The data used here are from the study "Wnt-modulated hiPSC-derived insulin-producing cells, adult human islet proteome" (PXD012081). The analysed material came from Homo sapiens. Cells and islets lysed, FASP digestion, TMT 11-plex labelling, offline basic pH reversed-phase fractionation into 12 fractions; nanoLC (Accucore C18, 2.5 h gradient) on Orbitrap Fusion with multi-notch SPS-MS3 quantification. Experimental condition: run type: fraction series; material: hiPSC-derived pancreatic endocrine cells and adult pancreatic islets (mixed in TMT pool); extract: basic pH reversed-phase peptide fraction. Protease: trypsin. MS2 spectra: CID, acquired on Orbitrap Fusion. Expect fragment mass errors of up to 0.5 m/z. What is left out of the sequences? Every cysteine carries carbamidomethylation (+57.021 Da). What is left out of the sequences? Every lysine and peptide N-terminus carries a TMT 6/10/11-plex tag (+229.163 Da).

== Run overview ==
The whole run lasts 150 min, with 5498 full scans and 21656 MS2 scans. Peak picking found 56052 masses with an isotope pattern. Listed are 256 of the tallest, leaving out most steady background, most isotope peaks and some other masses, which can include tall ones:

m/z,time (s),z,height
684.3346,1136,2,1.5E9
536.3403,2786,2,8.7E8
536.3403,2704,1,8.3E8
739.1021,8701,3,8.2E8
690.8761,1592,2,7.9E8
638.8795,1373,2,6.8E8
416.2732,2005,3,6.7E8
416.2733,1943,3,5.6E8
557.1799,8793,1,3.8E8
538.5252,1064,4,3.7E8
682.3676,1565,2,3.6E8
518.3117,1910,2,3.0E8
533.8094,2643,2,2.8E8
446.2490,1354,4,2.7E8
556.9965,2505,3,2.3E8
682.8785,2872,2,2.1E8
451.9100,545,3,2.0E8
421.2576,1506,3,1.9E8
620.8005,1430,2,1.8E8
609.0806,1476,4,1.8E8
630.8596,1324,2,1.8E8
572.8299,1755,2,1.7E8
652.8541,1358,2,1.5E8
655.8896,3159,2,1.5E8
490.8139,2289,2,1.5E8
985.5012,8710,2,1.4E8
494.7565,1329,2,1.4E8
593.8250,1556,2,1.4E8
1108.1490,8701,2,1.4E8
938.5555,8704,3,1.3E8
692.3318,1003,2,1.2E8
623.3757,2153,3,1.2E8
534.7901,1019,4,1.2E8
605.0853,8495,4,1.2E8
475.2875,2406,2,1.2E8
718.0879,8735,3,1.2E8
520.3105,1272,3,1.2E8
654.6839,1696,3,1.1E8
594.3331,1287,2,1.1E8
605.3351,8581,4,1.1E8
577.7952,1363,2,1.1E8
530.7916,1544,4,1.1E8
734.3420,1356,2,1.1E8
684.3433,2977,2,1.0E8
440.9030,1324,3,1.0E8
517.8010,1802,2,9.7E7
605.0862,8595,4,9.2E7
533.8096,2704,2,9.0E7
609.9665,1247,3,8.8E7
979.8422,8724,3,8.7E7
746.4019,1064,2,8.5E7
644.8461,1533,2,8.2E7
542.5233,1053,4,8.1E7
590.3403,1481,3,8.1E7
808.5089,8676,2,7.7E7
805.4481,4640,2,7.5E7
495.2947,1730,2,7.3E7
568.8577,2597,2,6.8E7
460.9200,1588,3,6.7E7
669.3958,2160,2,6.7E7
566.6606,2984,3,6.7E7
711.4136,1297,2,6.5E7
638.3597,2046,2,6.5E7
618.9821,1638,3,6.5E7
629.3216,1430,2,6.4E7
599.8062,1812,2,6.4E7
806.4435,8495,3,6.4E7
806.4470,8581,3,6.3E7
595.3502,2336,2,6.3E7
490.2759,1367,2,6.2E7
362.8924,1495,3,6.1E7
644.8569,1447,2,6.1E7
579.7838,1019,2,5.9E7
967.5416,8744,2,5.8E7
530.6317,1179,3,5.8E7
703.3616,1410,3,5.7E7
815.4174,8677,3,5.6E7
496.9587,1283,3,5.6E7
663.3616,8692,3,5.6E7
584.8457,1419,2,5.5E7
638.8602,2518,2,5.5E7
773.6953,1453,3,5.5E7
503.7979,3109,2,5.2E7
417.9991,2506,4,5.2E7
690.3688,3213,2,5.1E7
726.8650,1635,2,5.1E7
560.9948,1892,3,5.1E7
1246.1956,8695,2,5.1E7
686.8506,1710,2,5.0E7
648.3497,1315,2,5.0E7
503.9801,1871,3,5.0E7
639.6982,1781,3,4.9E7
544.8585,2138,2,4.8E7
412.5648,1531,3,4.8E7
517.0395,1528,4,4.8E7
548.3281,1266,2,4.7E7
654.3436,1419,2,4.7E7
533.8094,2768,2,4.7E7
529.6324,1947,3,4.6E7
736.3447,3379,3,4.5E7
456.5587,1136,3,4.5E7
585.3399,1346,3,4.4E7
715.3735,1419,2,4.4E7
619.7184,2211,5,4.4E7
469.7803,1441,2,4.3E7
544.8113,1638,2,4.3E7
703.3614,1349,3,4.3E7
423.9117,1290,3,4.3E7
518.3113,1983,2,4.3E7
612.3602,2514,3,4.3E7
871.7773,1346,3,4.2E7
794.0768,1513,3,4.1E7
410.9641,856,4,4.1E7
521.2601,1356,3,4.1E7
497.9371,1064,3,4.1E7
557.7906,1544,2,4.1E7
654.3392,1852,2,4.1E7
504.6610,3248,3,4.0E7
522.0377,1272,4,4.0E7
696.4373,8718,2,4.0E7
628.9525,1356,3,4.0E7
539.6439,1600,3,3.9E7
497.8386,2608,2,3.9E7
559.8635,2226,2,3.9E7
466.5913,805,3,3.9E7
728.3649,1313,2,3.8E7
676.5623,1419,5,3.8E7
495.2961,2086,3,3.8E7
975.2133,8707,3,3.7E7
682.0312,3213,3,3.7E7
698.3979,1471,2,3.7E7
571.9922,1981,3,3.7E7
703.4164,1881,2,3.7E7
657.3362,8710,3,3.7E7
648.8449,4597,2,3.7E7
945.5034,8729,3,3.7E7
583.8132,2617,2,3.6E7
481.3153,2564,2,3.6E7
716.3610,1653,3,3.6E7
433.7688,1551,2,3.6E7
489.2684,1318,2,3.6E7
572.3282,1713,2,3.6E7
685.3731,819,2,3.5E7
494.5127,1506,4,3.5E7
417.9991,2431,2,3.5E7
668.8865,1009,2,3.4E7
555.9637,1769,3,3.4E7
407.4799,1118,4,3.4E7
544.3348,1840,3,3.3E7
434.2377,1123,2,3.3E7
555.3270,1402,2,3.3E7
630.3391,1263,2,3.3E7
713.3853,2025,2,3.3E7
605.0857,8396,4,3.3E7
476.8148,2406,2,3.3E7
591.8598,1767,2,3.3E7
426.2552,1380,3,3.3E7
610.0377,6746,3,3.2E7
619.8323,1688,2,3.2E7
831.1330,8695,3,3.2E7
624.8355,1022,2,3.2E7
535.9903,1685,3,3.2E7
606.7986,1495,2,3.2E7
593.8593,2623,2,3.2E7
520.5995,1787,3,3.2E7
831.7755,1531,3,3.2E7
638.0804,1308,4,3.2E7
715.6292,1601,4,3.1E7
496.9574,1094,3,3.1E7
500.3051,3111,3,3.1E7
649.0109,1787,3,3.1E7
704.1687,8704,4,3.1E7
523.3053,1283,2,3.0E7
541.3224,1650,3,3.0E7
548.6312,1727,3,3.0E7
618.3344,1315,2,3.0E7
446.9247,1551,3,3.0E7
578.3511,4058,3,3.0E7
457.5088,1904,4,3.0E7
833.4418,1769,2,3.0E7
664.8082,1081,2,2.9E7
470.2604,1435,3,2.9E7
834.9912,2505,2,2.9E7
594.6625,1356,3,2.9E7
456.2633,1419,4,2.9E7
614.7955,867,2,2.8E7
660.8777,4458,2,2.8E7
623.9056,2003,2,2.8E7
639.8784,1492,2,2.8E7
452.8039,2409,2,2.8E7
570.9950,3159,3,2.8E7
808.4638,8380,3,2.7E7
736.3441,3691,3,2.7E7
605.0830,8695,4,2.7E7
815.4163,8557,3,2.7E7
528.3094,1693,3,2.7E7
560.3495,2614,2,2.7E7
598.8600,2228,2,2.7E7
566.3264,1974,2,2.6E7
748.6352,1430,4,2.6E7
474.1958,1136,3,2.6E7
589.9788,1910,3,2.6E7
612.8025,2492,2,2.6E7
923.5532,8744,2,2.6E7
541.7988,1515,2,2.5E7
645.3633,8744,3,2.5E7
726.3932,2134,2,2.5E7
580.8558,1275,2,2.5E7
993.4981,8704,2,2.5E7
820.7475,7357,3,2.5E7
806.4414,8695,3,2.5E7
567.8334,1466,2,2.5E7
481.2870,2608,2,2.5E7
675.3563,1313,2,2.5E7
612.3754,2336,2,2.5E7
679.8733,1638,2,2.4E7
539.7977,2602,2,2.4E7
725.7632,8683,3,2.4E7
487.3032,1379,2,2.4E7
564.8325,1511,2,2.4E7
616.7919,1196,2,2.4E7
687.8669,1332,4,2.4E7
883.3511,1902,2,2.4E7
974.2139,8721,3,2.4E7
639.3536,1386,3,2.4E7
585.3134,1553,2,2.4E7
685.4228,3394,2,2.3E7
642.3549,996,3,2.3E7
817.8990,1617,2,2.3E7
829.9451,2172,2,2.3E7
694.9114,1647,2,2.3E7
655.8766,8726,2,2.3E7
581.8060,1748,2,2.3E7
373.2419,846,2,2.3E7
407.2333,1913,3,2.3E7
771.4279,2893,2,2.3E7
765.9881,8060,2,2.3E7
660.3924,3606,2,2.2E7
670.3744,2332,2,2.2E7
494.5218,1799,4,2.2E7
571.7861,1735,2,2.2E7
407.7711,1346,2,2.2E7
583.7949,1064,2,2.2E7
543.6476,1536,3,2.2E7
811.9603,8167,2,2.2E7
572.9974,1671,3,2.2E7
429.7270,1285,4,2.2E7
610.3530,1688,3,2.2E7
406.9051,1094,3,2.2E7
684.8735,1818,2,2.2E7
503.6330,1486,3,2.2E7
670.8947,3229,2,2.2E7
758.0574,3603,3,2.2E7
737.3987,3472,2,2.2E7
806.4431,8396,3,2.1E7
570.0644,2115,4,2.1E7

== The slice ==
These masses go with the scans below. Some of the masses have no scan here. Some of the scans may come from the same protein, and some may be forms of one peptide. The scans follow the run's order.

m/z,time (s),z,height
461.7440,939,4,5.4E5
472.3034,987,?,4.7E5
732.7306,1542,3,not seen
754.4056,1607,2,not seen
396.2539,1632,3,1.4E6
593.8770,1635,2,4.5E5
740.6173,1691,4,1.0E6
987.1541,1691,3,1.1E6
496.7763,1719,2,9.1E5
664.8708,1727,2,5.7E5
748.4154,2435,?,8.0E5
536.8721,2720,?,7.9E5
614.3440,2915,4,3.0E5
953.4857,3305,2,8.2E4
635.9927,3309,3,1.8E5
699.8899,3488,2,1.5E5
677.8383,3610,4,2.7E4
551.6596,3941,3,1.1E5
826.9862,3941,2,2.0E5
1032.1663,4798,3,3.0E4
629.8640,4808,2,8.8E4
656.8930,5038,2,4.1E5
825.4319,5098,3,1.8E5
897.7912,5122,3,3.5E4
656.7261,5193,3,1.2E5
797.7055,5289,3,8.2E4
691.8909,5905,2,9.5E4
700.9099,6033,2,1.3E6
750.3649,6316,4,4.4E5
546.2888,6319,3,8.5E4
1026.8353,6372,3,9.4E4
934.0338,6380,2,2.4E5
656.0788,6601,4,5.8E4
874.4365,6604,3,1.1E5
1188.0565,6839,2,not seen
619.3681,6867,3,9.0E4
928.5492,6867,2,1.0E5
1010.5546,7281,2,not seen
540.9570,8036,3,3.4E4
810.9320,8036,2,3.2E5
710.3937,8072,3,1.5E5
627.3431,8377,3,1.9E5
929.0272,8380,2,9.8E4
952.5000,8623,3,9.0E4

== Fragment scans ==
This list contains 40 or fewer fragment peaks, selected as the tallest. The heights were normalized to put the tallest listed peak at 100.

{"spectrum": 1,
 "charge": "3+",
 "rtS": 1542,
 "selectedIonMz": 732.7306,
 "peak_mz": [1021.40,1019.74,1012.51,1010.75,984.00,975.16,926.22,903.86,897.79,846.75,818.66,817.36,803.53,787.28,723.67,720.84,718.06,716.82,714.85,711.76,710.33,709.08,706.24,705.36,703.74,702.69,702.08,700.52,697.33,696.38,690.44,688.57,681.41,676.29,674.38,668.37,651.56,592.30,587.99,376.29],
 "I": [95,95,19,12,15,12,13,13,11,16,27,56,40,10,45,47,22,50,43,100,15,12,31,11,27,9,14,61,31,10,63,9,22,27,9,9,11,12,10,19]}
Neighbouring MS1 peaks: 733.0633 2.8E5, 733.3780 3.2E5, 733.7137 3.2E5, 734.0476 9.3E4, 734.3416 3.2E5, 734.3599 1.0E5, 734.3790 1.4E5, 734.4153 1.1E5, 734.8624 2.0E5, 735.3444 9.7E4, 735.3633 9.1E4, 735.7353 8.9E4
Fragment assignments: 376.29 (y1 +K), 592.30 (y3 +SE), 817.36 (y5 +PQ), 587.99 (y6(2+) +K), 803.53 (y10(2+)), 903.86 (y12(2+) +NS), 690.44 (b8(2+)), 681.41 (b8-H2O(2+))
Best candidate: CNSLCGTKPQSEK
Estimated probability: 99%
Source protein: Isoform B of Protein SON (SON, P18583-3)

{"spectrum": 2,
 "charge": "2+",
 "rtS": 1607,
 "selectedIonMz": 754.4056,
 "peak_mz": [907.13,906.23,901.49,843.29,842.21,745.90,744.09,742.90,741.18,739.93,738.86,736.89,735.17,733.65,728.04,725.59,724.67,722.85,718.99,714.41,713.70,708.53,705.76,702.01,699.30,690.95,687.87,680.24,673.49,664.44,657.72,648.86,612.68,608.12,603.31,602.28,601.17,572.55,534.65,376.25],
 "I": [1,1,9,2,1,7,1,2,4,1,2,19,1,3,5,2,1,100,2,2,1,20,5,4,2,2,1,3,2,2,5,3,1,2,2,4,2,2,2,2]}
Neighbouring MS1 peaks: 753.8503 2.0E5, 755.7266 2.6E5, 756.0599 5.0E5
Fragment assignments: 602.28 (y3 +PEK), 603.31 (y3 isotope)
Best candidate: GLM(ox)CQAPEK
Estimated probability: 90%
Source protein: Leucine-rich repeat transmembrane protein FLRT3 (FLRT3, Q9NZU0)

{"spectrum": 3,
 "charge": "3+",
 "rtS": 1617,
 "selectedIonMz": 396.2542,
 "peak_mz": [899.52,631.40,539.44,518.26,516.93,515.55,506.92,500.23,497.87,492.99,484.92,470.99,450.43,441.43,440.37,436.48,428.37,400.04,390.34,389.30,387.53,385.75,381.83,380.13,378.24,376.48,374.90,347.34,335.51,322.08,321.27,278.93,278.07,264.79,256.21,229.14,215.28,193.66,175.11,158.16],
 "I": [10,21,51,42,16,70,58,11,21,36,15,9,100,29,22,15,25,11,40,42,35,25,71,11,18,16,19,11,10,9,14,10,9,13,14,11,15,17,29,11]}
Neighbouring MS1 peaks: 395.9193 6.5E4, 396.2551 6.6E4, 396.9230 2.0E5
Fragment assignments: 175.11 (y1 +R), 389.30 (y3 +TI), 518.26 (y4 +E), 631.40 (y5 +L), 193.66 (b1(2+) +R), 229.14 (b2(2+) +A), 278.93 (b3(2+) +V), 335.51 (b4(2+) +L), 400.04 (b5(2+) +E), 899.52 (b6 +T), 450.43 (b6(2+)), 506.92 (b7(2+) +I), 158.16 (y1-NH3), 440.37 (b2-NH3), 539.44 (b3-NH3), 441.43 (b6-H2O(2+)), 497.87 (b7-H2O(2+))
Best candidate: RAVLETIR
Estimated probability: 99%
Source protein: RRP12-like protein (RRP12, Q5JTH9)

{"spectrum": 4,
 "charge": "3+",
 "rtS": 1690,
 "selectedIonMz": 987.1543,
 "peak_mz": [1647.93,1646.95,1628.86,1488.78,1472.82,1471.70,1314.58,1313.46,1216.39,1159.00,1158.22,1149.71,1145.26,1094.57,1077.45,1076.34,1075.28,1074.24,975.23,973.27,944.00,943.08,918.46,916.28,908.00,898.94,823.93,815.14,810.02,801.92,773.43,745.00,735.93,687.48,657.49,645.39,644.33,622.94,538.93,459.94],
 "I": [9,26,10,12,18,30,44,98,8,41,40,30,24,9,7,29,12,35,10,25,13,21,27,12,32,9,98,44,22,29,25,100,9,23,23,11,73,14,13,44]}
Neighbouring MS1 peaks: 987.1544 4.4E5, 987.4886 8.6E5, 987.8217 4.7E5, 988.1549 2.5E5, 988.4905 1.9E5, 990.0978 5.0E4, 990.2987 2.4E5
Fragment assignments: 644.33 (y6), 916.28 (y9 +GSQ), 973.27 (y10 +G), 1074.24 (y11 +T), 1145.26 (y12 +A), 1216.39 (y13 +A), 1313.46 (y14 +P), 657.49 (y14(2+)), 1471.70 (y16 +GT), 918.46 (b4), 459.94 (b4(2+)), 975.23 (b5 +G), 1076.34 (b6 +T), 538.93 (b6(2+)), 622.94 (b8(2+) +PA), 687.48 (b9(2+) +E), 1488.78 (b10 +D), 745.00 (b10(2+)), 773.43 (b11(2+) +G), 823.93 (b12(2+) +T), 908.00 (b14(2+) +PA), 1094.57 (b19(2+)), 1159.00 (b20(2+) +Q), 898.94 (b14-H2O(2+)), 1149.71 (b20-H2O(2+)), 735.93 (b10-H2O(2+) or y16(2+)), 645.39 (y6 isotope), 1075.28 (y11 isotope), 1077.45 (b6 isotope), 1314.58 (y14 isotope), 1472.82 (y16 isotope)
Best candidate: KSEDGTPAEDGTPAATGGSQPPSMGR
Estimated probability: 99%
Source protein: Myb-binding protein 1A (MYBBP1A, Q9BQG0)

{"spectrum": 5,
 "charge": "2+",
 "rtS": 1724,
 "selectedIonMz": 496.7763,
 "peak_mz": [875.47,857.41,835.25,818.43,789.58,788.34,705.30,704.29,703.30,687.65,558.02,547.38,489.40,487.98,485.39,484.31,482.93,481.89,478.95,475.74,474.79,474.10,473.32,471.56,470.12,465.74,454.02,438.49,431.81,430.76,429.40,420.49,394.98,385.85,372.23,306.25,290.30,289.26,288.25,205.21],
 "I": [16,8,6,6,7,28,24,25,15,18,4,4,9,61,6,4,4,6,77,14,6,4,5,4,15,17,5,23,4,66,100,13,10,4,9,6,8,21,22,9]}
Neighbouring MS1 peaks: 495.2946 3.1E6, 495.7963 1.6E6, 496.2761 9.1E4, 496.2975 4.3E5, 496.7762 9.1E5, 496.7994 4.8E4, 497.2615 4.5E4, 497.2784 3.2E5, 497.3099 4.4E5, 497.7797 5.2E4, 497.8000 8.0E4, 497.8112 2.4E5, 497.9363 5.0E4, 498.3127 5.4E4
Fragment assignments: 205.21 (y2 +SV), 306.25 (y3 +T), 471.56 (b2 +LQ), 687.65 (b4 +SE), 788.34 (b5 +T), 875.47 (b6 +S), 288.25 (y3-H2O), 857.41 (b6-H2O), 487.98 (p-H2O(2+))
Best candidate: LQSETSV
Estimated probability: 98%
Source protein: Vang-like protein 1 (VANGL1, Q8TAA9) (or a close relative)

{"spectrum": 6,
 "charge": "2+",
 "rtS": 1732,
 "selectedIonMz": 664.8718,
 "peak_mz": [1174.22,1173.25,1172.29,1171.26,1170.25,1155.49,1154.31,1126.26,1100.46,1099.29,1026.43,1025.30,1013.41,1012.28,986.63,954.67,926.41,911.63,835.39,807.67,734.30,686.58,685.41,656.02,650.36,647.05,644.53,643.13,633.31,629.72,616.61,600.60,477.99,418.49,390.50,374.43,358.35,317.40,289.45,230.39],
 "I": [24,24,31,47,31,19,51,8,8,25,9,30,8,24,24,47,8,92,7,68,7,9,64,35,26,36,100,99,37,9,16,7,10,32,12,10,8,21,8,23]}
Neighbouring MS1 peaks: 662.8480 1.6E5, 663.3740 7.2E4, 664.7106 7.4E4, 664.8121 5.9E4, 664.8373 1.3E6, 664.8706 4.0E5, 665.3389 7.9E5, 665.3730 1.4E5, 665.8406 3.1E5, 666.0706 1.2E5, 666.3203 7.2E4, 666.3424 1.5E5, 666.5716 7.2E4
Fragment assignments: none made
Best candidate: not identified

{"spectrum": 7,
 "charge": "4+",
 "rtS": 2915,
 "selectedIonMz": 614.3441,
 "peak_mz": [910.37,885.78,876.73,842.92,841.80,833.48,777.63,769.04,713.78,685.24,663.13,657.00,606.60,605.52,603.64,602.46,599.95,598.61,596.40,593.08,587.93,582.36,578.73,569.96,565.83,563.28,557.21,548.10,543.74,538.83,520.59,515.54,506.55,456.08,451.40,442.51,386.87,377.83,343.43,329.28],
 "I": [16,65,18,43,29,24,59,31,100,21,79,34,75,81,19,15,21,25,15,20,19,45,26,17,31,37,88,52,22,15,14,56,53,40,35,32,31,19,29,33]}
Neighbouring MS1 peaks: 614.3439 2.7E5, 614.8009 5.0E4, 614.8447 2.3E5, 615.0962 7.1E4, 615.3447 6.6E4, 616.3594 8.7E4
Fragment assignments: 910.37 (y6), 663.13 (y10(2+)), 442.51 (y10(3+)), 777.63 (y12(2+) +QT), 885.78 (y14(2+) +SE), 548.10 (b3 +SCA), 685.24 (b4 +H), 343.43 (b4(2+)), 386.87 (b5(2+) +S), 451.40 (b6(2+) +E), 515.54 (b7(2+) +Q), 565.83 (b8(2+) +T), 876.73 (y14-H2O(2+)), 713.78 (y11(2+) or y17(3+))
Best candidate: SCAHSEQTLSLTPAKPIR
Estimated probability: 99%
Source protein: Probable E3 ubiquitin-protein ligase HECTD4 (HECTD4, Q9Y4D8)

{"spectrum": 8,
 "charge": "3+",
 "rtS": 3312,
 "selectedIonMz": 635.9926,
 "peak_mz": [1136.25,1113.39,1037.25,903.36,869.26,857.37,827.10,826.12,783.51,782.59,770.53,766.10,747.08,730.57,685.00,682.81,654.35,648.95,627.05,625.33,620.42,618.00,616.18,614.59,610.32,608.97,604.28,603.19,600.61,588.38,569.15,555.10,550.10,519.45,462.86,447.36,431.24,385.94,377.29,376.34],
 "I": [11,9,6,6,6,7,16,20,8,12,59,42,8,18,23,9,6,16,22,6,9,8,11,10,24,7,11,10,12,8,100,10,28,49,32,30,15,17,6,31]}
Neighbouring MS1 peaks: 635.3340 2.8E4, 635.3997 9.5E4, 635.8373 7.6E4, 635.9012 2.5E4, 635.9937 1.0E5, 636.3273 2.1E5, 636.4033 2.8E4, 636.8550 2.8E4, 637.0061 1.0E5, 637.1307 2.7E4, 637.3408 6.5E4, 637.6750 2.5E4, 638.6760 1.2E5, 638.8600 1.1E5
Fragment assignments: 376.34 (y1 +K), 447.36 (y2 +A), 610.32 (y3 +Y), 770.53 (y4 +C), 385.94 (y4(2+)), 869.26 (y5 +V), 462.86 (b6(2+)), 1037.25 (b7 +L), 519.45 (b7(2+)), 569.15 (b8(2+) +V), 648.95 (b9(2+) +C), 730.57 (b10(2+) +Y), 766.10 (b11(2+) +A), 377.29 (y1 isotope)
Best candidate: STACQM(ox)LVCYAK
Estimated probability: 99%
Source protein: Importin-5 (IPO5, O00410)

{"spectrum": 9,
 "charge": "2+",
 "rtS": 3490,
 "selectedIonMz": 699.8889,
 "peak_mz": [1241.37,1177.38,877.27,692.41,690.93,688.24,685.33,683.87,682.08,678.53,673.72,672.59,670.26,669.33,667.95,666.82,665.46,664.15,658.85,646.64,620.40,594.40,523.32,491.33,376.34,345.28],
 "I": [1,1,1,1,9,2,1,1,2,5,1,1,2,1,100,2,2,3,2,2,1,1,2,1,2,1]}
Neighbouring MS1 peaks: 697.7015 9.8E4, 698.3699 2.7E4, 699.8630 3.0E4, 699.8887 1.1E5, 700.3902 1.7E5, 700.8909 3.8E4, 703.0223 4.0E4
Fragment assignments: 376.34 (y1 +K), 594.40 (y3 +AF), 665.46 (y4 +A), 690.93 (p-H2O(2+))
Best candidate: DLM(ox)EAAFK
Estimated probability: 90%
Source protein: Midasin (MDN1, Q9NU22)

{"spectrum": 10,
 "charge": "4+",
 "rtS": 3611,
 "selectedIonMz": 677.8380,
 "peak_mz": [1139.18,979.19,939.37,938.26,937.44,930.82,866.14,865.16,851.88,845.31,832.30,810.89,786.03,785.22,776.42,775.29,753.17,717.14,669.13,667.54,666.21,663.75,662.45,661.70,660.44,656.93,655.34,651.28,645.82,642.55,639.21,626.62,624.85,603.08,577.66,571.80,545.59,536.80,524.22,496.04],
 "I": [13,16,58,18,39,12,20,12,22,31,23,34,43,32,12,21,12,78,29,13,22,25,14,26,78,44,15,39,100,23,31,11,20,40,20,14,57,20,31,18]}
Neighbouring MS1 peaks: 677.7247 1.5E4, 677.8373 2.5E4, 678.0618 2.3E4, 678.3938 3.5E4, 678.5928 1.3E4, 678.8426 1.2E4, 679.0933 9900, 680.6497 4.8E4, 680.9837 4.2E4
Fragment assignments: 660.44 (y9(2+)), 717.14 (y10(2+) +L), 785.22 (y11(2+) +H), 524.22 (y11(3+)), 939.37 (y13(2+) +FC), 626.62 (y13(3+)), 775.29 (b5), 832.30 (b6 +G), 639.21 (b9(2+) +FCH), 753.17 (b11(2+) +LD), 865.16 (y12(2+) or b13-H2O(2+)), 776.42 (b5 isotope)
Best candidate: DISTEGFCHLDDQNSEVKR
Estimated probability: 99%
Source protein: Nucleic acid dioxygenase ALKBH1 (ALKBH1, Q13686)

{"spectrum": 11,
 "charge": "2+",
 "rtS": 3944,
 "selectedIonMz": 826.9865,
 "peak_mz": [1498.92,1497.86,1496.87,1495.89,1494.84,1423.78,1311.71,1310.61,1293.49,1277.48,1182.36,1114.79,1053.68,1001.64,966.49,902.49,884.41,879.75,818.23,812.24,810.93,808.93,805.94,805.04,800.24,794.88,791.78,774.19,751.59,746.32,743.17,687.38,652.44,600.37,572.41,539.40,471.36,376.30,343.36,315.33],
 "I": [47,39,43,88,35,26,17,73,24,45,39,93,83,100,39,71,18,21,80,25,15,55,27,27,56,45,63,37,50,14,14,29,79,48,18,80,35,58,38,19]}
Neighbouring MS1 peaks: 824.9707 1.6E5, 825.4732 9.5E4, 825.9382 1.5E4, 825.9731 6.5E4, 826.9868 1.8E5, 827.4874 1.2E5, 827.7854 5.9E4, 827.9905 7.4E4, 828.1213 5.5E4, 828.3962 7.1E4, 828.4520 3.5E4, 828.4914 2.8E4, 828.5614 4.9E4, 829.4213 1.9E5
Fragment assignments: 376.30 (y1 +K), 539.40 (y2 +Y), 652.44 (y3 +L), 751.59 (y4 +V), 879.75 (y5 +Q), 966.49 (y6 +S), 1053.68 (y7 +S), 1310.61 (y9 +QE), 343.36 (b1 +I), 471.36 (b2 +Q), 600.37 (b3 +E), 687.38 (b4 +S), 902.49 (b6 +SQ), 1001.64 (b7 +V), 1114.79 (b8 +L), 884.41 (b6-H2O), 315.33 (a1), 572.41 (a3), 746.32 (a5), 818.23 (p-H2O(2+)), 1311.71 (y9 isotope)
Best candidate: IQESSQVLYK
Estimated probability: 99%
Source protein: tRNA (32-2'-O)-methyltransferase regulator THADA (THADA, Q6YHU6)

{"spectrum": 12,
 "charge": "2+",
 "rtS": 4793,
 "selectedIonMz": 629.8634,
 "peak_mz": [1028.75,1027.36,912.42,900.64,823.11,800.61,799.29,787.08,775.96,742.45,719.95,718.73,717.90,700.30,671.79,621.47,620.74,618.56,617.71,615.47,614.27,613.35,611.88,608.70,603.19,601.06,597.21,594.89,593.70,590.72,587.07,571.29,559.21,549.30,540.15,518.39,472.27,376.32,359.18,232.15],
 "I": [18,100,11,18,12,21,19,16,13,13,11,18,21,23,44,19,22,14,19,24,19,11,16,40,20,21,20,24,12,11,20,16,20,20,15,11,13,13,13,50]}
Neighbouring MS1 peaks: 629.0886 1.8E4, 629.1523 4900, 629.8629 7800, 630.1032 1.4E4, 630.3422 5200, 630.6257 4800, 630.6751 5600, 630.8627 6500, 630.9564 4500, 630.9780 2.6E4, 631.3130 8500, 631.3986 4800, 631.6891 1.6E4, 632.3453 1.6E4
Fragment assignments: 232.15 (y2 +GR), 559.21 (y5 +VLD), 900.64 (y8 +IVE), 359.18 (b1 +E), 472.27 (b2 +I), 571.29 (b3 +V), 700.30 (b4 +E), 799.29 (b5 +V), 912.42 (b6 +L), 1027.36 (b7 +D), 620.74 (p-H2O(2+))
Best candidate: EIVEVLDGR
Estimated probability: 99%
Source protein: Coiled-coil and C2 domain-containing protein 1B (CC2D1B, Q5T0F9)

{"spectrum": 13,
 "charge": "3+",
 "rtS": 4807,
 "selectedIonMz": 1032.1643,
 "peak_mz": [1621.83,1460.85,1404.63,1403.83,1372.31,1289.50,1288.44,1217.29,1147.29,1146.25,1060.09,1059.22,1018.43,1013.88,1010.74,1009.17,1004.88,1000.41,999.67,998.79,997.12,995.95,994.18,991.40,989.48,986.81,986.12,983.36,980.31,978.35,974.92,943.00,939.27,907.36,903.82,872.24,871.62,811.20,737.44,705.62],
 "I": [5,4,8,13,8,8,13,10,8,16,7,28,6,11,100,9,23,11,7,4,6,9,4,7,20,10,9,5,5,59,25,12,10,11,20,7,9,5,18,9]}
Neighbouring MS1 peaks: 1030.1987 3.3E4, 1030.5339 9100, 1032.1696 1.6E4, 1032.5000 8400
Fragment assignments: 1059.22 (y9), 1146.25 (y10 +S), 1217.29 (y11 +A), 1288.44 (y12 +A), 811.20 (y15(2+) +M(ox)AD), 903.82 (b13(2+)), 939.27 (b14(2+) +A), 974.92 (b15(2+) +A), 1018.43 (b16(2+) +S), 1403.83 (b23(2+)), 1460.85 (b24(2+) +L), 1009.17 (b16-H2O(2+)), 737.44 (b10(2+) or y14(2+)), 1060.09 (y9 isotope), 1147.29 (y10 isotope)
Best candidate: M(ox)KPPAACAGDM(ox)ADAASPCSVVNDLR
Estimated probability: 90%
Source protein: Thimet oligopeptidase (THOP1, P52888)

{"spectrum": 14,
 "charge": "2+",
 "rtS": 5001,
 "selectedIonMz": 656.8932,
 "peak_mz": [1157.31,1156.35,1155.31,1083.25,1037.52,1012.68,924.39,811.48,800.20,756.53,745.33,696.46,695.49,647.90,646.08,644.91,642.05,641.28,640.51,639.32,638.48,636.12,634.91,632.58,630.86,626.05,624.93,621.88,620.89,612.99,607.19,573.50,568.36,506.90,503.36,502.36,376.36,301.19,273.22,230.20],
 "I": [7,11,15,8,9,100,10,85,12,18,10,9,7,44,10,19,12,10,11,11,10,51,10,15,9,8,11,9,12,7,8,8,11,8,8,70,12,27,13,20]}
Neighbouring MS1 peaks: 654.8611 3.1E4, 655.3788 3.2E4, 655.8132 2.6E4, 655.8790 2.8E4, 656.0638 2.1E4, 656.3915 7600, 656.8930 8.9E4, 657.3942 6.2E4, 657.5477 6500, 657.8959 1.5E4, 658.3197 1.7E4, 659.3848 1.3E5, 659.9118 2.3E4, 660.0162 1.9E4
Fragment assignments: 502.36 (y4), 745.33 (y6 +QD), 1012.68 (y9 +PAV), 506.90 (y9(2+)), 301.19 (b1 +A), 568.36 (b4 +PAV), 696.46 (b5 +Q), 811.48 (b6 +D), 1037.52 (b8 +LL), 273.22 (a1), 647.90 (p-H2O(2+)), 503.36 (y4 isotope)
Best candidate: APAVQDLLTR
Estimated probability: 99%
Source protein: Midasin (MDN1, Q9NU22)

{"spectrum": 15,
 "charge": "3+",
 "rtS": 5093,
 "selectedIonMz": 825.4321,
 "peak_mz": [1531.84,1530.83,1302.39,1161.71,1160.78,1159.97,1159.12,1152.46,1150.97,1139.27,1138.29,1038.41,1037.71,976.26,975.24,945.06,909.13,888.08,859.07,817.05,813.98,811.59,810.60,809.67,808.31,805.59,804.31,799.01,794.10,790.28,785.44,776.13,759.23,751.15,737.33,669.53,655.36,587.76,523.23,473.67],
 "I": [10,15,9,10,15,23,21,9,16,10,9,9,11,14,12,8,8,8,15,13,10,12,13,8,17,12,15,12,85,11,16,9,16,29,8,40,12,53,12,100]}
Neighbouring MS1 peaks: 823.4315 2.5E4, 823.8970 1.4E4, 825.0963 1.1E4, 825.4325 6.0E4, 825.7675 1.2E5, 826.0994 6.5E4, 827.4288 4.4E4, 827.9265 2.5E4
Fragment assignments: 759.23 (y6), 473.67 (b4(2+)), 523.23 (b5(2+) +V), 587.76 (b6(2+) +E), 794.10 (b9(2+) +YYS), 909.13 (b11(2+) +ET), 1037.71 (b13(2+) +QE), 1150.97 (b15(2+) +LL), 813.98 (y13-H2O(2+))
Best candidate: EKNDVEYYSETQELLR
Estimated probability: 99%
Source protein: Ubiquitin carboxyl-terminal hydrolase CYLD (CYLD, Q9NQC7)

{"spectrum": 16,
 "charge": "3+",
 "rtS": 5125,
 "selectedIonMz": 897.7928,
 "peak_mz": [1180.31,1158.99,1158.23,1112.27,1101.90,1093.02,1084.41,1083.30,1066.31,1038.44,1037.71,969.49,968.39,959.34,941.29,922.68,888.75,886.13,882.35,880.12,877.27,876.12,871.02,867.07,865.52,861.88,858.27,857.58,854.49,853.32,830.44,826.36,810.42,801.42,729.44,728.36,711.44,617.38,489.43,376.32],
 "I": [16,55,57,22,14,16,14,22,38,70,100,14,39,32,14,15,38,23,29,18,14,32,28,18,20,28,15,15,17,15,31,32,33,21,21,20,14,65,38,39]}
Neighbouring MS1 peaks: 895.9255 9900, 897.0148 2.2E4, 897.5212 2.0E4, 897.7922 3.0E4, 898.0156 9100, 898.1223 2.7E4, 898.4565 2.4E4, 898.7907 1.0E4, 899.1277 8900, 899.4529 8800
Fragment assignments: 376.32 (y1 +K), 489.43 (y2 +L), 617.38 (y3 +Q), 830.44 (y5 +NV), 959.34 (y6 +E), 941.29 (y15(2+)), 1066.31 (y18(2+) +GPP), 882.35 (b8), 810.42 (b15(2+)), 867.07 (b16(2+) +L), 1101.90 (b20(2+)), 801.42 (b15-H2O(2+)), 1093.02 (b20-H2O(2+)), 1037.71 (b19(2+) or y17(2+))
Best candidate: DAGSGPPATEGSM(ox)DTLENVQLK
Estimated probability: 90%
Source protein: Testis-specific Y-encoded-like protein 5 (TSPYL5, Q86VY4)

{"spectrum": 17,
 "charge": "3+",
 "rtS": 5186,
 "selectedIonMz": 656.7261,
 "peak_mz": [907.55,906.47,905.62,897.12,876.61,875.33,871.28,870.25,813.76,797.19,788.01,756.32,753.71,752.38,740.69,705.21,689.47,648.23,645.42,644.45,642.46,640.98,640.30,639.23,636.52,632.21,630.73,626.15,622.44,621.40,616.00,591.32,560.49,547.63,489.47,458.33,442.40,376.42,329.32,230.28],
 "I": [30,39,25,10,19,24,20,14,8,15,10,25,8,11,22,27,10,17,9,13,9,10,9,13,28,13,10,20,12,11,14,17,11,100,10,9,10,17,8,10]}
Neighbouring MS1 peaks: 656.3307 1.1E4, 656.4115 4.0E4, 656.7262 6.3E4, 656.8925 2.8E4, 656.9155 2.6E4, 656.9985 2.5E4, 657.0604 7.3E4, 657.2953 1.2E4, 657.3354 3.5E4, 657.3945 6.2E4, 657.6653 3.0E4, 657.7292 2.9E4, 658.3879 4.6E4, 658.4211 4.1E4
Fragment assignments: 376.42 (y1 +K), 489.47 (y2 +I), 560.49 (y3 +A), 689.47 (y4 +E), 756.32 (y9(2+)), 813.76 (y10(2+) +D), 458.33 (b2 +LD), 547.63 (b5(2+) +KYD), 705.21 (b8(2+) +SVE), 740.69 (b9(2+) +A), 797.19 (b10(2+) +I)
Best candidate: LDKYDSVEAIK
Estimated probability: 99%
Source protein: Semaphorin-5A (SEMA5A, Q13591)

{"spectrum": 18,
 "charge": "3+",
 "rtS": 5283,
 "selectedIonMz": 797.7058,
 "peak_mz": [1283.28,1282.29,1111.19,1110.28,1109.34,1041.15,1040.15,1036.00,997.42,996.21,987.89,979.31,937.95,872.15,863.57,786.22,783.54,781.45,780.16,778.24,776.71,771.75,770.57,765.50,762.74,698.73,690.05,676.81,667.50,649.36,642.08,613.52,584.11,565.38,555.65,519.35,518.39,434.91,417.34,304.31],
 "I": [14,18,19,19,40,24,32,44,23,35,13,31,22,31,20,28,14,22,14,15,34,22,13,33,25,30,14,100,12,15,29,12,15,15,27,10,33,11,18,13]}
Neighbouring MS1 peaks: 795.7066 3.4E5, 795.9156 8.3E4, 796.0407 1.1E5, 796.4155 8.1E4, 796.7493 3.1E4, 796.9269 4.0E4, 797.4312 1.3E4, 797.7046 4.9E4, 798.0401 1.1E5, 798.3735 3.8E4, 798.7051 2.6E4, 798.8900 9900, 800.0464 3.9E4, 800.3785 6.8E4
Fragment assignments: 518.39 (y4), 649.36 (y5 +M), 778.24 (y6 +E), 1040.15 (y8 +DM(ox)), 613.52 (y10(2+) +NA), 1282.29 (y11 +G), 642.08 (y11(2+)), 698.73 (y12(2+) +L), 762.74 (y13(2+) +Q), 863.57 (y15(2+) +DS), 996.21 (b7), 1109.34 (b8 +L), 584.11 (b9(2+) +G), 676.81 (b11(2+) +NA), 872.15 (b14(2+) +DM(ox)E), 987.89 (b16(2+) +MT), 519.35 (y4 isotope), 1041.15 (y8 isotope), 1110.28 (b8 isotope), 1283.28 (y11 isotope)
Best candidate: STFTDSQLGNADM(ox)EMTLER
Estimated probability: 98%
Source protein: Plakophilin-2 (PKP2, Q99959)

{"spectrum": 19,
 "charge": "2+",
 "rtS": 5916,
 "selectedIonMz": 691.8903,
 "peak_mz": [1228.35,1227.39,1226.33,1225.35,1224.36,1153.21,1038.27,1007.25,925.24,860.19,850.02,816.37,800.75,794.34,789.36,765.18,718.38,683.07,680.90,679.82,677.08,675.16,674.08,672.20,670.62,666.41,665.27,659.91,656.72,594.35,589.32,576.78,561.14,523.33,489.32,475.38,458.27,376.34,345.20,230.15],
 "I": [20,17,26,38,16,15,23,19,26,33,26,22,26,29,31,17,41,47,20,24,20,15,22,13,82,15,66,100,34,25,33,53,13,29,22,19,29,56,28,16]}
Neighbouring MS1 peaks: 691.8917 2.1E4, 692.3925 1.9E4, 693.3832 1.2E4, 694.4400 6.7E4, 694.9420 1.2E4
Against scan 9, the neutral mass is about 16.00 Da lighter. The peaks in common include scan 9's y1, y3 and y4.
Fragment assignments: 376.34 (y1 +K), 523.33 (y2 +F), 594.35 (y3 +A), 665.27 (y4 +A), 794.34 (y5 +E), 345.20 (b1 +D), 458.27 (b2 +L), 589.32 (b3 +M), 718.38 (b4 +E), 789.36 (b5 +A), 683.07 (p-H2O(2+)), 666.41 (y4 isotope)
Best candidate: DLMEAAFK
Estimated probability: 99%
Source protein: Midasin (MDN1, Q9NU22)

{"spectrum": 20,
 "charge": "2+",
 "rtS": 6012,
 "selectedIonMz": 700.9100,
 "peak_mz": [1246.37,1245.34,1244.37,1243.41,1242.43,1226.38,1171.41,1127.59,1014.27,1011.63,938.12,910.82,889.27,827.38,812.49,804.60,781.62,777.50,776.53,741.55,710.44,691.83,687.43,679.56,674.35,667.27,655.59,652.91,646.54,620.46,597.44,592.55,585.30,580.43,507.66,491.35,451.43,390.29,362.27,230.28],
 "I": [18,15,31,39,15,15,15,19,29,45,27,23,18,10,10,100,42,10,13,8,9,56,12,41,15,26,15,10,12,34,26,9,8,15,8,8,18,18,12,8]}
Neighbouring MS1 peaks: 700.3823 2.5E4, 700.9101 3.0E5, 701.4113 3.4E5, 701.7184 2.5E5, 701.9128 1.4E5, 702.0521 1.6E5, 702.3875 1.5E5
Fragment assignments: 597.44 (y5), 710.44 (y6 +L), 781.62 (y7 +A), 910.82 (y8 +E), 1011.63 (y9 +T), 390.29 (b1 +C), 491.35 (b2 +T), 620.46 (b3 +E), 804.60 (b5 +AL), 1127.59 (b8 +PLL), 580.43 (y5-NH3), 362.27 (a1), 592.55 (a3), 691.83 (p-H2O(2+))
Best candidate: CTEALPLLVR
Estimated probability: 99%
Source protein: Importin-5 (IPO5, O00410)

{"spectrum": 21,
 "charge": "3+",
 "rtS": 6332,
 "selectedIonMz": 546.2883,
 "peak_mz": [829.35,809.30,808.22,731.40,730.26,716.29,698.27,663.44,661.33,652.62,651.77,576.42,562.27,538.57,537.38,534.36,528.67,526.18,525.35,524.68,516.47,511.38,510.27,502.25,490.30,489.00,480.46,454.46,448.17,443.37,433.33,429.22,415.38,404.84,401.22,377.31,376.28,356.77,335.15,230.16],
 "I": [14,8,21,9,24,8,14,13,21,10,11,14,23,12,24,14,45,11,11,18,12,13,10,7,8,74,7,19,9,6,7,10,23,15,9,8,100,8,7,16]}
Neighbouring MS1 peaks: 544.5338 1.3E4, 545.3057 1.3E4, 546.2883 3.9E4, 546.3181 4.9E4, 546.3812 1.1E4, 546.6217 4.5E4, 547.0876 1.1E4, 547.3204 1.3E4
Fragment assignments: 335.15 (y2 +CR), 448.17 (y3 +L), 562.27 (y4 +N), 661.33 (y5 +V), 808.22 (y6 +M(ox)), 404.84 (y6(2+)), 454.46 (y7(2+) +V), 443.37 (b2 +NV), 730.26 (b4 +TW), 829.35 (b5 +V), 415.38 (b5(2+)), 489.00 (b6(2+) +M(ox)), 651.77 (b9(2+) +VNL), 526.18 (b3-H2O), 731.40 (b4 isotope), 809.30 (y6 isotope)
Best candidate: NVTWVM(ox)VNLCR
Estimated probability: 99%
Source protein: Importin subunit alpha-3 (KPNA4, O00629)

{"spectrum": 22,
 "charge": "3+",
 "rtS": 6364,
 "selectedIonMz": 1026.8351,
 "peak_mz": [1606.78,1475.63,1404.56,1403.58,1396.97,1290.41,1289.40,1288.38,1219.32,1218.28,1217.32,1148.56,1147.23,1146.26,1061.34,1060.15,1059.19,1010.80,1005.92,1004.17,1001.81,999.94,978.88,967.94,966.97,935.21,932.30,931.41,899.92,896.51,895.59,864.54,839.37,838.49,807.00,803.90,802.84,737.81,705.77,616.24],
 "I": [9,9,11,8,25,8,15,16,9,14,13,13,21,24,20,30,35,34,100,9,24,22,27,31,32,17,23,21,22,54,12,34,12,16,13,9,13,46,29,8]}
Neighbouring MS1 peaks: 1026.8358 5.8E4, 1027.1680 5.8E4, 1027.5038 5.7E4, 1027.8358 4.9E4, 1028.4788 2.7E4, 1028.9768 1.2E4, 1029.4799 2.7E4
Fragment assignments: 616.24 (y5), 1059.19 (y9), 1146.26 (y10 +S), 1217.32 (y11 +A), 1288.38 (y12 +A), 1403.58 (y13 +D), 737.81 (y14(2+) +A), 838.49 (b12(2+)), 895.59 (b13(2+) +D), 931.41 (b14(2+) +A), 966.97 (b15(2+) +A), 1010.80 (b16(2+) +S), 802.84 (b11(2+) or y15-NH3(2+)), 1001.81 (b16-NH3(2+) or b16-H2O(2+)), 1060.15 (y9 isotope), 1147.23 (y10 isotope), 1289.40 (y12 isotope)
Best candidate: MKPPAACAGDM(ox)ADAASPCSVVNDLR
Estimated probability: 45%
Could also be: M(ox)KPPAACAGDMADAASPCSVVNDLR, 45%
Same sequence; the site is what is uncertain.
Source protein: Thimet oligopeptidase (THOP1, P52888)

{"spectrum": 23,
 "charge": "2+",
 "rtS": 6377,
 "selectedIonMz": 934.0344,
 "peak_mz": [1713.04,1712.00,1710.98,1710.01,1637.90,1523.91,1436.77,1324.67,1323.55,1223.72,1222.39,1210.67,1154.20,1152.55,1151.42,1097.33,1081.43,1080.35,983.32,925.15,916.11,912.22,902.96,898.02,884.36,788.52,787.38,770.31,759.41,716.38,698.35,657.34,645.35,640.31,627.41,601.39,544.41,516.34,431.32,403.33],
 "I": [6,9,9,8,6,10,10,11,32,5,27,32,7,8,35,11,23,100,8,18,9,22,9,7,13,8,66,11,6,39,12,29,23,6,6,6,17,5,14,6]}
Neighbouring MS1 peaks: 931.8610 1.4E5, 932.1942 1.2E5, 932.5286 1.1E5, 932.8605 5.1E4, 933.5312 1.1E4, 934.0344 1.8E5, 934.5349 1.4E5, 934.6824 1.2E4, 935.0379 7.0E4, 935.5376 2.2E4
Fragment assignments: 657.34 (y6), 1080.35 (y10), 1151.42 (y11 +A), 1222.39 (y12 +A), 1323.55 (y13 +T), 1436.77 (y14 +L), 1523.91 (y15 +S), 431.32 (b2 +NS), 544.41 (b3 +L), 645.35 (b4 +T), 716.38 (b5 +A), 787.38 (b6 +A), 1097.33 (b9 +PVN), 1210.67 (b10 +L), 640.31 (y6-NH3), 627.41 (b4-H2O), 698.35 (b5-H2O), 403.33 (a2), 516.34 (a3), 759.41 (a6), 770.31 (y7 or b6-NH3), 884.36 (b7 or y8), 983.32 (y9 or b8), 925.15 (p-H2O(2+)), 788.52 (b6 isotope), 1081.43 (y10 isotope), 1152.55 (y11 isotope), 1324.67 (y13 isotope)
Best candidate: NSLTAAPVNLPGTNLR
Estimated probability: 99%
Source protein: Leucine-rich repeat transmembrane protein FLRT3 (FLRT3, Q9NZU0)

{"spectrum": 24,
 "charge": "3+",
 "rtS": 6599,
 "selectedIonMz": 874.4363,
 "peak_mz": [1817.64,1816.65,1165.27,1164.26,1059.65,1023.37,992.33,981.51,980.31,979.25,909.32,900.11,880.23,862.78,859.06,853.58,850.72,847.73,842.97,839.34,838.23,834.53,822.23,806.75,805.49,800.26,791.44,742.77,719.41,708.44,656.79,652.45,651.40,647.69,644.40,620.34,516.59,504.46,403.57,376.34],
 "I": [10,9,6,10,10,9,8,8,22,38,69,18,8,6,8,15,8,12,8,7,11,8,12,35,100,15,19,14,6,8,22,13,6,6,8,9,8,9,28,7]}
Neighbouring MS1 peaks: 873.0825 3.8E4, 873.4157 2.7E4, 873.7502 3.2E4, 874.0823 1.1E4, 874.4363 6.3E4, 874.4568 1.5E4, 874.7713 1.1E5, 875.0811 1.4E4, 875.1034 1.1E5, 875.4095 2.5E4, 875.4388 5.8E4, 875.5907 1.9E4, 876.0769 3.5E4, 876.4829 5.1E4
Fragment assignments: 376.34 (y1 +K), 504.46 (y2 +Q), 651.40 (y3 +F), 708.44 (y4 +G), 805.49 (y5 +P), 403.57 (y5(2+)), 1023.37 (y7 +FA), 620.34 (y9(2+) +TD), 822.23 (y13(2+)), 880.23 (b6), 979.25 (b7 +V), 1164.26 (b9 +GQ), 656.79 (b10(2+) +M(ox)), 742.77 (b12(2+) +AT), 800.26 (b13(2+) +D), 1816.65 (b15 +FA), 909.32 (b15(2+)), 1059.65 (b18(2+) +PGF), 980.31 (b7 isotope), 1165.27 (b9 isotope), 1817.64 (b15 isotope)
Best candidate: YAACNAVGQM(ox)ATDFAPGFQK
Estimated probability: 99%
Source protein: Importin-5 (IPO5, O00410)

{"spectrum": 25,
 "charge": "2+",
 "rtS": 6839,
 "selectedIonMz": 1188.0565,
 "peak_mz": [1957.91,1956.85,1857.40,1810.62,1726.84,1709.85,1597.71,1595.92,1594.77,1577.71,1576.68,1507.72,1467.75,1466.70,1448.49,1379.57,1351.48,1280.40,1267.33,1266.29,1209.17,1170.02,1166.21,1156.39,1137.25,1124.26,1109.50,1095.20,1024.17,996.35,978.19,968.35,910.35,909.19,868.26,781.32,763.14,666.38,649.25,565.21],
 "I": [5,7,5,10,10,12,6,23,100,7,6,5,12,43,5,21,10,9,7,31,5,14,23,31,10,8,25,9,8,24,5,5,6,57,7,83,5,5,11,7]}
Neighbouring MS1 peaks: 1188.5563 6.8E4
Compared with scan 18, this peptide measures about 16.00 Da lighter. The peaks in common include that scan's b7, b8 and y5. Moved by the same mass: scan 18's y8 to 1024.17, y11 to 1266.29.
Fragment assignments: 649.25 (y5), 909.19 (y7 +ME), 1024.17 (y8 +D), 1095.20 (y9 +A), 1209.17 (y10 +N), 1266.29 (y11 +G), 1379.57 (y12 +L), 1507.72 (y13 +Q), 1594.77 (y14 +S), 1709.85 (y15 +D), 1810.62 (y16 +T), 565.21 (b3 +STF), 666.38 (b4 +T), 781.32 (b5 +D), 868.26 (b6 +S), 996.35 (b7 +Q), 1109.50 (b8 +L), 1166.21 (b9 +G), 1280.40 (b10 +N), 1351.48 (b11 +A), 1466.70 (b12 +D), 1597.71 (b13 +M), 1726.84 (b14 +E), 1576.68 (y14-H2O), 1577.71 (y14-NH3), 763.14 (b5-H2O), 978.19 (b7-H2O), 1448.49 (b12-H2O), 968.35 (a7), 910.35 (y7 isotope), 1267.33 (y11 isotope), 1467.75 (b12 isotope), 1595.92 (y14 isotope)
Best candidate: STFTDSQLGNADMEMTLER
Estimated probability: 99%
Source protein: Plakophilin-2 (PKP2, Q99959)

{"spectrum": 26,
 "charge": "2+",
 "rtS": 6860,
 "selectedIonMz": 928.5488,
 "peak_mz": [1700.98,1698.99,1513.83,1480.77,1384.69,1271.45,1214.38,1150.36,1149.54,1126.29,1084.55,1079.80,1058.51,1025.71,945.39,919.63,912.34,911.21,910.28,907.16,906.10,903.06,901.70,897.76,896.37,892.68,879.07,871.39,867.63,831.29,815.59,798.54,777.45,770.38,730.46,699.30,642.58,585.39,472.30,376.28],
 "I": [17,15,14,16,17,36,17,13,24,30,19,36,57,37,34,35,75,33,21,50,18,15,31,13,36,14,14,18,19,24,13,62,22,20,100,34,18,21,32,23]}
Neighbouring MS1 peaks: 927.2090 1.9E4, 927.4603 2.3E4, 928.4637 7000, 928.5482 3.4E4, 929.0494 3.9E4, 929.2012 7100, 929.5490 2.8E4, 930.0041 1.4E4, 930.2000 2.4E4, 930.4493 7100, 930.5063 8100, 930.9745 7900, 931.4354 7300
Fragment assignments: 376.28 (y1 +K), 730.46 (y4 +PQE), 831.29 (y5 +T), 945.39 (y6 +N), 1058.51 (y7 +I), 1214.38 (y9 +GV), 1271.45 (y10 +G), 1384.69 (y11 +L), 1513.83 (y12 +E), 472.30 (b2 +LE), 585.39 (b3 +L), 642.58 (b4 +G), 699.30 (b5 +G), 798.54 (b6 +V), 1025.71 (b8 +IN), 1480.77 (b12), 770.38 (a6), 919.63 (p-H2O(2+))
Best candidate: LELGGVINTPQEK
Estimated probability: 99%
Source protein: BBSome complex member BBS7 (BBS7, Q8IWZ6)

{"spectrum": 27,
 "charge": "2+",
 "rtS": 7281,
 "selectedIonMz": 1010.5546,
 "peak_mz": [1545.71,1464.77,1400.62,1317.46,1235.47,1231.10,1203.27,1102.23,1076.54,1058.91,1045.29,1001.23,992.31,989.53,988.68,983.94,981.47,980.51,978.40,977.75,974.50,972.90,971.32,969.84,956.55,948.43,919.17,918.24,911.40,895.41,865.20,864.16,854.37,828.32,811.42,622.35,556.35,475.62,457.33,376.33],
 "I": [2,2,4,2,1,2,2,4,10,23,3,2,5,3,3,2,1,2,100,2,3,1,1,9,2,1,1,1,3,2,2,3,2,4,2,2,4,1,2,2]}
Fragment assignments: 376.33 (y1 +K), 622.35 (y3 +FV), 948.43 (y5 +YY), 1464.77 (y10), 556.35 (b3 +NLV)
Best candidate: NLVM(ox)NTGPYYFVK
Estimated probability: 90%
Source protein: Ribonuclease P protein subunit p40 (RPP40, O75818)

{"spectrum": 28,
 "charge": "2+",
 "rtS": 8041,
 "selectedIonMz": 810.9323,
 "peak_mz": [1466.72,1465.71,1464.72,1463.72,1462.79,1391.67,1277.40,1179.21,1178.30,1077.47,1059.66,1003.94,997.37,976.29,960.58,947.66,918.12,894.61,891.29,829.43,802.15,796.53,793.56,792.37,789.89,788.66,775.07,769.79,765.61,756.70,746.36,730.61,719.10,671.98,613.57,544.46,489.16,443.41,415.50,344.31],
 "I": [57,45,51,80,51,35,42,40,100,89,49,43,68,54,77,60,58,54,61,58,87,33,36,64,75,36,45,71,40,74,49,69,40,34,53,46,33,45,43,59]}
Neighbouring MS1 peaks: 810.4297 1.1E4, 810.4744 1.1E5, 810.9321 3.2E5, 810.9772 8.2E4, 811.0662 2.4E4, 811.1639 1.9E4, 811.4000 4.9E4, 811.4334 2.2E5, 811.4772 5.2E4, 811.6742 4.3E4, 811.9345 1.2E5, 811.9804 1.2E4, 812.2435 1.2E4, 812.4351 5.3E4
Relative to scan 21, this peptide measures about 15.99 Da lighter. The peaks in common include that scan's b2, b4 and b5. Shifted by that mass: scan 21's y6 to 792.37.
Fragment assignments: 792.37 (y6), 891.29 (y7 +V), 1077.47 (y8 +W), 1277.40 (y10 +VT), 344.31 (b1 +N), 443.41 (b2 +V), 544.46 (b3 +T), 730.61 (b4 +W), 829.43 (b5 +V), 960.58 (b6 +M), 1059.66 (b7 +V), 415.50 (a2), 802.15 (p-H2O(2+)), 793.56 (y6 isotope)
Best candidate: NVTWVMVNLCR
Estimated probability: 99%
Source protein: Importin subunit alpha-3 (KPNA4, O00629)

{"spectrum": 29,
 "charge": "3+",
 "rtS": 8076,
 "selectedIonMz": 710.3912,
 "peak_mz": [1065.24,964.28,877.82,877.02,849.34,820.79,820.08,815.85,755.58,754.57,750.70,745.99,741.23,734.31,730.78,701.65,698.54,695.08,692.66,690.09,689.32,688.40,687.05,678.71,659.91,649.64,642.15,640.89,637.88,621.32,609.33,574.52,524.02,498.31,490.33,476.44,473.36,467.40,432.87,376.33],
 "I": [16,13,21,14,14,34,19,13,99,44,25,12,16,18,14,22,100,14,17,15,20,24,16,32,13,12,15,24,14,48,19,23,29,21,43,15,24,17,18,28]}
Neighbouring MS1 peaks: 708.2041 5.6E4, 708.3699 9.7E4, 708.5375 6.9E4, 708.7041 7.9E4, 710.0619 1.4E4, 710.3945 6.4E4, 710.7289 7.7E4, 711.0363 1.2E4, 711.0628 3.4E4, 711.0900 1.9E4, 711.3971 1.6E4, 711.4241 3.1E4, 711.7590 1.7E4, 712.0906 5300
Fragment assignments: 376.33 (y1 +K), 490.33 (y2 +N), 621.32 (y3 +M), 734.31 (y4 +L), 849.34 (y5 +D), 609.33 (b3 +LEH), 432.87 (b6(2+) +VGV), 476.44 (b7(2+) +S), 640.89 (b10(2+) +LTD), 698.54 (b11(2+) +D), 820.79 (b13(2+) +LM), 467.40 (b7-H2O(2+)), 574.52 (b9-H2O(2+)), 745.99 (b12-H2O(2+))
Best candidate: LEHVGVSLTDDLMNK
Estimated probability: 99%
Source protein: FAST kinase domain-containing protein 5, mitochondrial (FASTKD5, Q7L8L6)

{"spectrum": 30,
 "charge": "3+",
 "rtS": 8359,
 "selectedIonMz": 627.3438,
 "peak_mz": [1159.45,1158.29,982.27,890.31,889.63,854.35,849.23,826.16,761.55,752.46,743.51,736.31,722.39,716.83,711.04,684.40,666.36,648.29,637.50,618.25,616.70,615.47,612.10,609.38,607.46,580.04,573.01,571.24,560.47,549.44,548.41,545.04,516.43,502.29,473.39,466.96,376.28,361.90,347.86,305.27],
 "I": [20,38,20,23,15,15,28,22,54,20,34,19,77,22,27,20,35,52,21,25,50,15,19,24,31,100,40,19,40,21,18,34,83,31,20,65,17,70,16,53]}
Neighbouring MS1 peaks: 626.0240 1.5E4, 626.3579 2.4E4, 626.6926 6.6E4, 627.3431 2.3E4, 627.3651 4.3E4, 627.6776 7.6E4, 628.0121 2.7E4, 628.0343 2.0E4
Fragment assignments: 376.28 (y1 +K), 580.04 (y6(2+)), 637.50 (y7(2+) +D), 711.04 (y8(2+) +M(ox)), 607.46 (b3 +DDM(ox)), 722.39 (b4 +D), 473.39 (y2-H2O or y4(2+)), 502.29 (y5(2+) or b9(3+))
Best candidate: DDM(ox)DRGKPDK
Estimated probability: 60%
Could also be: something unlisted, 40%
Source protein: Telomerase-binding protein EST1A (SMG6, Q86US8), if the peptide is right

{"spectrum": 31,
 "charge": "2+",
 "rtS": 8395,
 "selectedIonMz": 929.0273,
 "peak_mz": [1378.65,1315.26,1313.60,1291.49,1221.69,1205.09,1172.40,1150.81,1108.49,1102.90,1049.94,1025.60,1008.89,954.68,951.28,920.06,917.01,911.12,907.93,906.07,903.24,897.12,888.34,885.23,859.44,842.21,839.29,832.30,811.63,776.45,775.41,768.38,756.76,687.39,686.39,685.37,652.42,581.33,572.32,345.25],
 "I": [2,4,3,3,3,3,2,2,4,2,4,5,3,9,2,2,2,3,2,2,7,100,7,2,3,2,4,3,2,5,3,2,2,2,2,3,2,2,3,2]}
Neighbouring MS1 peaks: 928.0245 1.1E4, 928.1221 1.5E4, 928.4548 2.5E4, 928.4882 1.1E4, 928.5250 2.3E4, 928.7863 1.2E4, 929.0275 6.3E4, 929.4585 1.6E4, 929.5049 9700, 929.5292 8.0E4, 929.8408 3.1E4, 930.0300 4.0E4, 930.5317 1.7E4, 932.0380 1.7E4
Fragment assignments: 687.39 (y6), 954.68 (y9 +PGL), 1025.60 (y10 +A), 572.32 (b3 +DLN), 685.37 (b4 +L), 832.30 (b5 +M(ox)), 920.06 (p-H2O(2+)), 686.39 (b4 isotope)
Best candidate: DLNLM(ox)APGLTIQAVR
Estimated probability: 90%
Source protein: Erlin-1 (ERLIN1, O75477)

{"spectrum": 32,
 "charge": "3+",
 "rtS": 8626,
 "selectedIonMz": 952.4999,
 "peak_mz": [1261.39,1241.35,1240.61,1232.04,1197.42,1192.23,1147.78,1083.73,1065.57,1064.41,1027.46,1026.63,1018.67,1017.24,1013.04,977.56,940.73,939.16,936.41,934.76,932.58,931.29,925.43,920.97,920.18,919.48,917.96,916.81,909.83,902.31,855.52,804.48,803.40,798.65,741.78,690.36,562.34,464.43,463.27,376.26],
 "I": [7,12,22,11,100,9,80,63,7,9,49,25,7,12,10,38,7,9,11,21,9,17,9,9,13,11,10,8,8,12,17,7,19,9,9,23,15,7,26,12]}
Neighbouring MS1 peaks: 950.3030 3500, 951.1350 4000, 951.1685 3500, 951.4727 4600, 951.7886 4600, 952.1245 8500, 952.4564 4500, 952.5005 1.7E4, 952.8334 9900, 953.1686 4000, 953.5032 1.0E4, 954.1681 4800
Fragment assignments: 376.26 (y1 +K), 463.27 (y2 +S), 562.34 (y3 +V), 690.36 (y4 +Q), 803.40 (y5 +I), 1064.41 (b8), 741.78 (b11(2+) +QCE), 855.52 (b13(2+) +ID), 920.18 (b14(2+) +E), 977.56 (b15(2+) +D), 1027.46 (b16(2+) +V), 1083.73 (b17(2+) +I), 1147.78 (b18(2+) +Q), 1197.42 (b19(2+) +V), 1240.61 (b20(2+) +S), 1232.04 (b20-NH3(2+) or b20-H2O(2+)), 464.43 (y2 isotope), 804.48 (y5 isotope), 1065.57 (b8 isotope)
Best candidate: HPSVESVVQCEIDEDVIQVSK
Estimated probability: 99%
Source protein: Spermidine synthase (SRM, P19623)

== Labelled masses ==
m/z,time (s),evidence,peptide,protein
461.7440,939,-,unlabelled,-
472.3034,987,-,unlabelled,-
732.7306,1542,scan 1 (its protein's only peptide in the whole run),CNSLCGTKPQSEK,SON (rests on one peptide)
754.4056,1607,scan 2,GLM(ox)CQAPEK,FLRT3
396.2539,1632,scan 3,RAVLETIR,RRP12
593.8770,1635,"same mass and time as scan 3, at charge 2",RAVLETIR,RRP12
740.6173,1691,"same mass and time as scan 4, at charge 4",KSEDGTPAEDGTPAATGGSQPPSMGR,MYBBP1A
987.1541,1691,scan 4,KSEDGTPAEDGTPAATGGSQPPSMGR,MYBBP1A
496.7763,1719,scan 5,LQSETSV,VANGL1 (or a close relative)
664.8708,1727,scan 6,unlabelled,-
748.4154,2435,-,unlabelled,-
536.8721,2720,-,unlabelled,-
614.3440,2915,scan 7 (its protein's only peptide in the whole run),SCAHSEQTLSLTPAKPIR,HECTD4 (rests on one peptide)
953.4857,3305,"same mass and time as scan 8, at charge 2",STACQM(ox)LVCYAK,IPO5
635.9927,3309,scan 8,STACQM(ox)LVCYAK,IPO5
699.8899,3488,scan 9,DLM(ox)EAAFK,MDN1
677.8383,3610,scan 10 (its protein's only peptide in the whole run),DISTEGFCHLDDQNSEVKR,ALKBH1 (rests on one peptide)
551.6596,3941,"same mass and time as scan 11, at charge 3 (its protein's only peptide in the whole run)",IQESSQVLYK,THADA (rests on one peptide)
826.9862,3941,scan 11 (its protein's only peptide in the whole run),IQESSQVLYK,THADA (rests on one peptide)
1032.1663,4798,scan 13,M(ox)KPPAACAGDM(ox)ADAASPCSVVNDLR,THOP1
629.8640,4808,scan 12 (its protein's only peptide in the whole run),EIVEVLDGR,CC2D1B (rests on one peptide)
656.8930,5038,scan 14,APAVQDLLTR,MDN1
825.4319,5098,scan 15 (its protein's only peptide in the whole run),EKNDVEYYSETQELLR,CYLD (rests on one peptide)
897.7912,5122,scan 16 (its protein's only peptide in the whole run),DAGSGPPATEGSM(ox)DTLENVQLK,TSPYL5 (rests on one peptide)
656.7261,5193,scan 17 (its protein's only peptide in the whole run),LDKYDSVEAIK,SEMA5A (rests on one peptide)
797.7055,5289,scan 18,STFTDSQLGNADM(ox)EMTLER,PKP2
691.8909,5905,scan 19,DLMEAAFK,MDN1
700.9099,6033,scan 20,CTEALPLLVR,IPO5
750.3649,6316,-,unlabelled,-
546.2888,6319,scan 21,NVTWVM(ox)VNLCR,KPNA4
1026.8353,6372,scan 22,MKPPAACAGDM(ox)ADAASPCSVVNDLR (site uncertain),THOP1
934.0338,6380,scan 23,NSLTAAPVNLPGTNLR,FLRT3
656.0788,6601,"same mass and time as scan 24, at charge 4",YAACNAVGQM(ox)ATDFAPGFQK,IPO5
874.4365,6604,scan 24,YAACNAVGQM(ox)ATDFAPGFQK,IPO5
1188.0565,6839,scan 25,STFTDSQLGNADMEMTLER,PKP2
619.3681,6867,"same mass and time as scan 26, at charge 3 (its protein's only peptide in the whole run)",LELGGVINTPQEK,BBS7 (rests on one peptide)
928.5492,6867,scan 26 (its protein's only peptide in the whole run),LELGGVINTPQEK,BBS7 (rests on one peptide)
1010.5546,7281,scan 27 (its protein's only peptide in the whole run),NLVM(ox)NTGPYYFVK,RPP40 (rests on one peptide)
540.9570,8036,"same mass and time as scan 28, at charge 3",NVTWVMVNLCR,KPNA4
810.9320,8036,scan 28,NVTWVMVNLCR,KPNA4
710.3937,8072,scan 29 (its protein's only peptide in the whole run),LEHVGVSLTDDLMNK,FASTKD5 (rests on one peptide)
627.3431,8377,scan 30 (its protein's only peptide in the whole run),DDM(ox)DRGKPDK (uncertain),"SMG6, if the peptide is right (rests on one peptide)"
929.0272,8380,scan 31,DLNLM(ox)APGLTIQAVR,ERLIN1
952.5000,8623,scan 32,HPSVESVVQCEIDEDVIQVSK,SRM

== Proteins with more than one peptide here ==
- Scans 2 and 23: 2 peptides of Leucine-rich repeat transmembrane protein FLRT3 (FLRT3, Q9NZU0). These scans cover residues 235-250 and 331-339 of its 649 residues.
- Scans 8, 20 and 24: 3 peptides of Importin-5 (IPO5, O00410). These scans cover residues 417-436, 679-690 and 944-953 of its 1097 residues.
- Scans 9, 14 and 19: 2 peptides of Midasin (MDN1, Q9NU22). These scans cover residues 147-154 and 3340-3349 of its 5596 residues.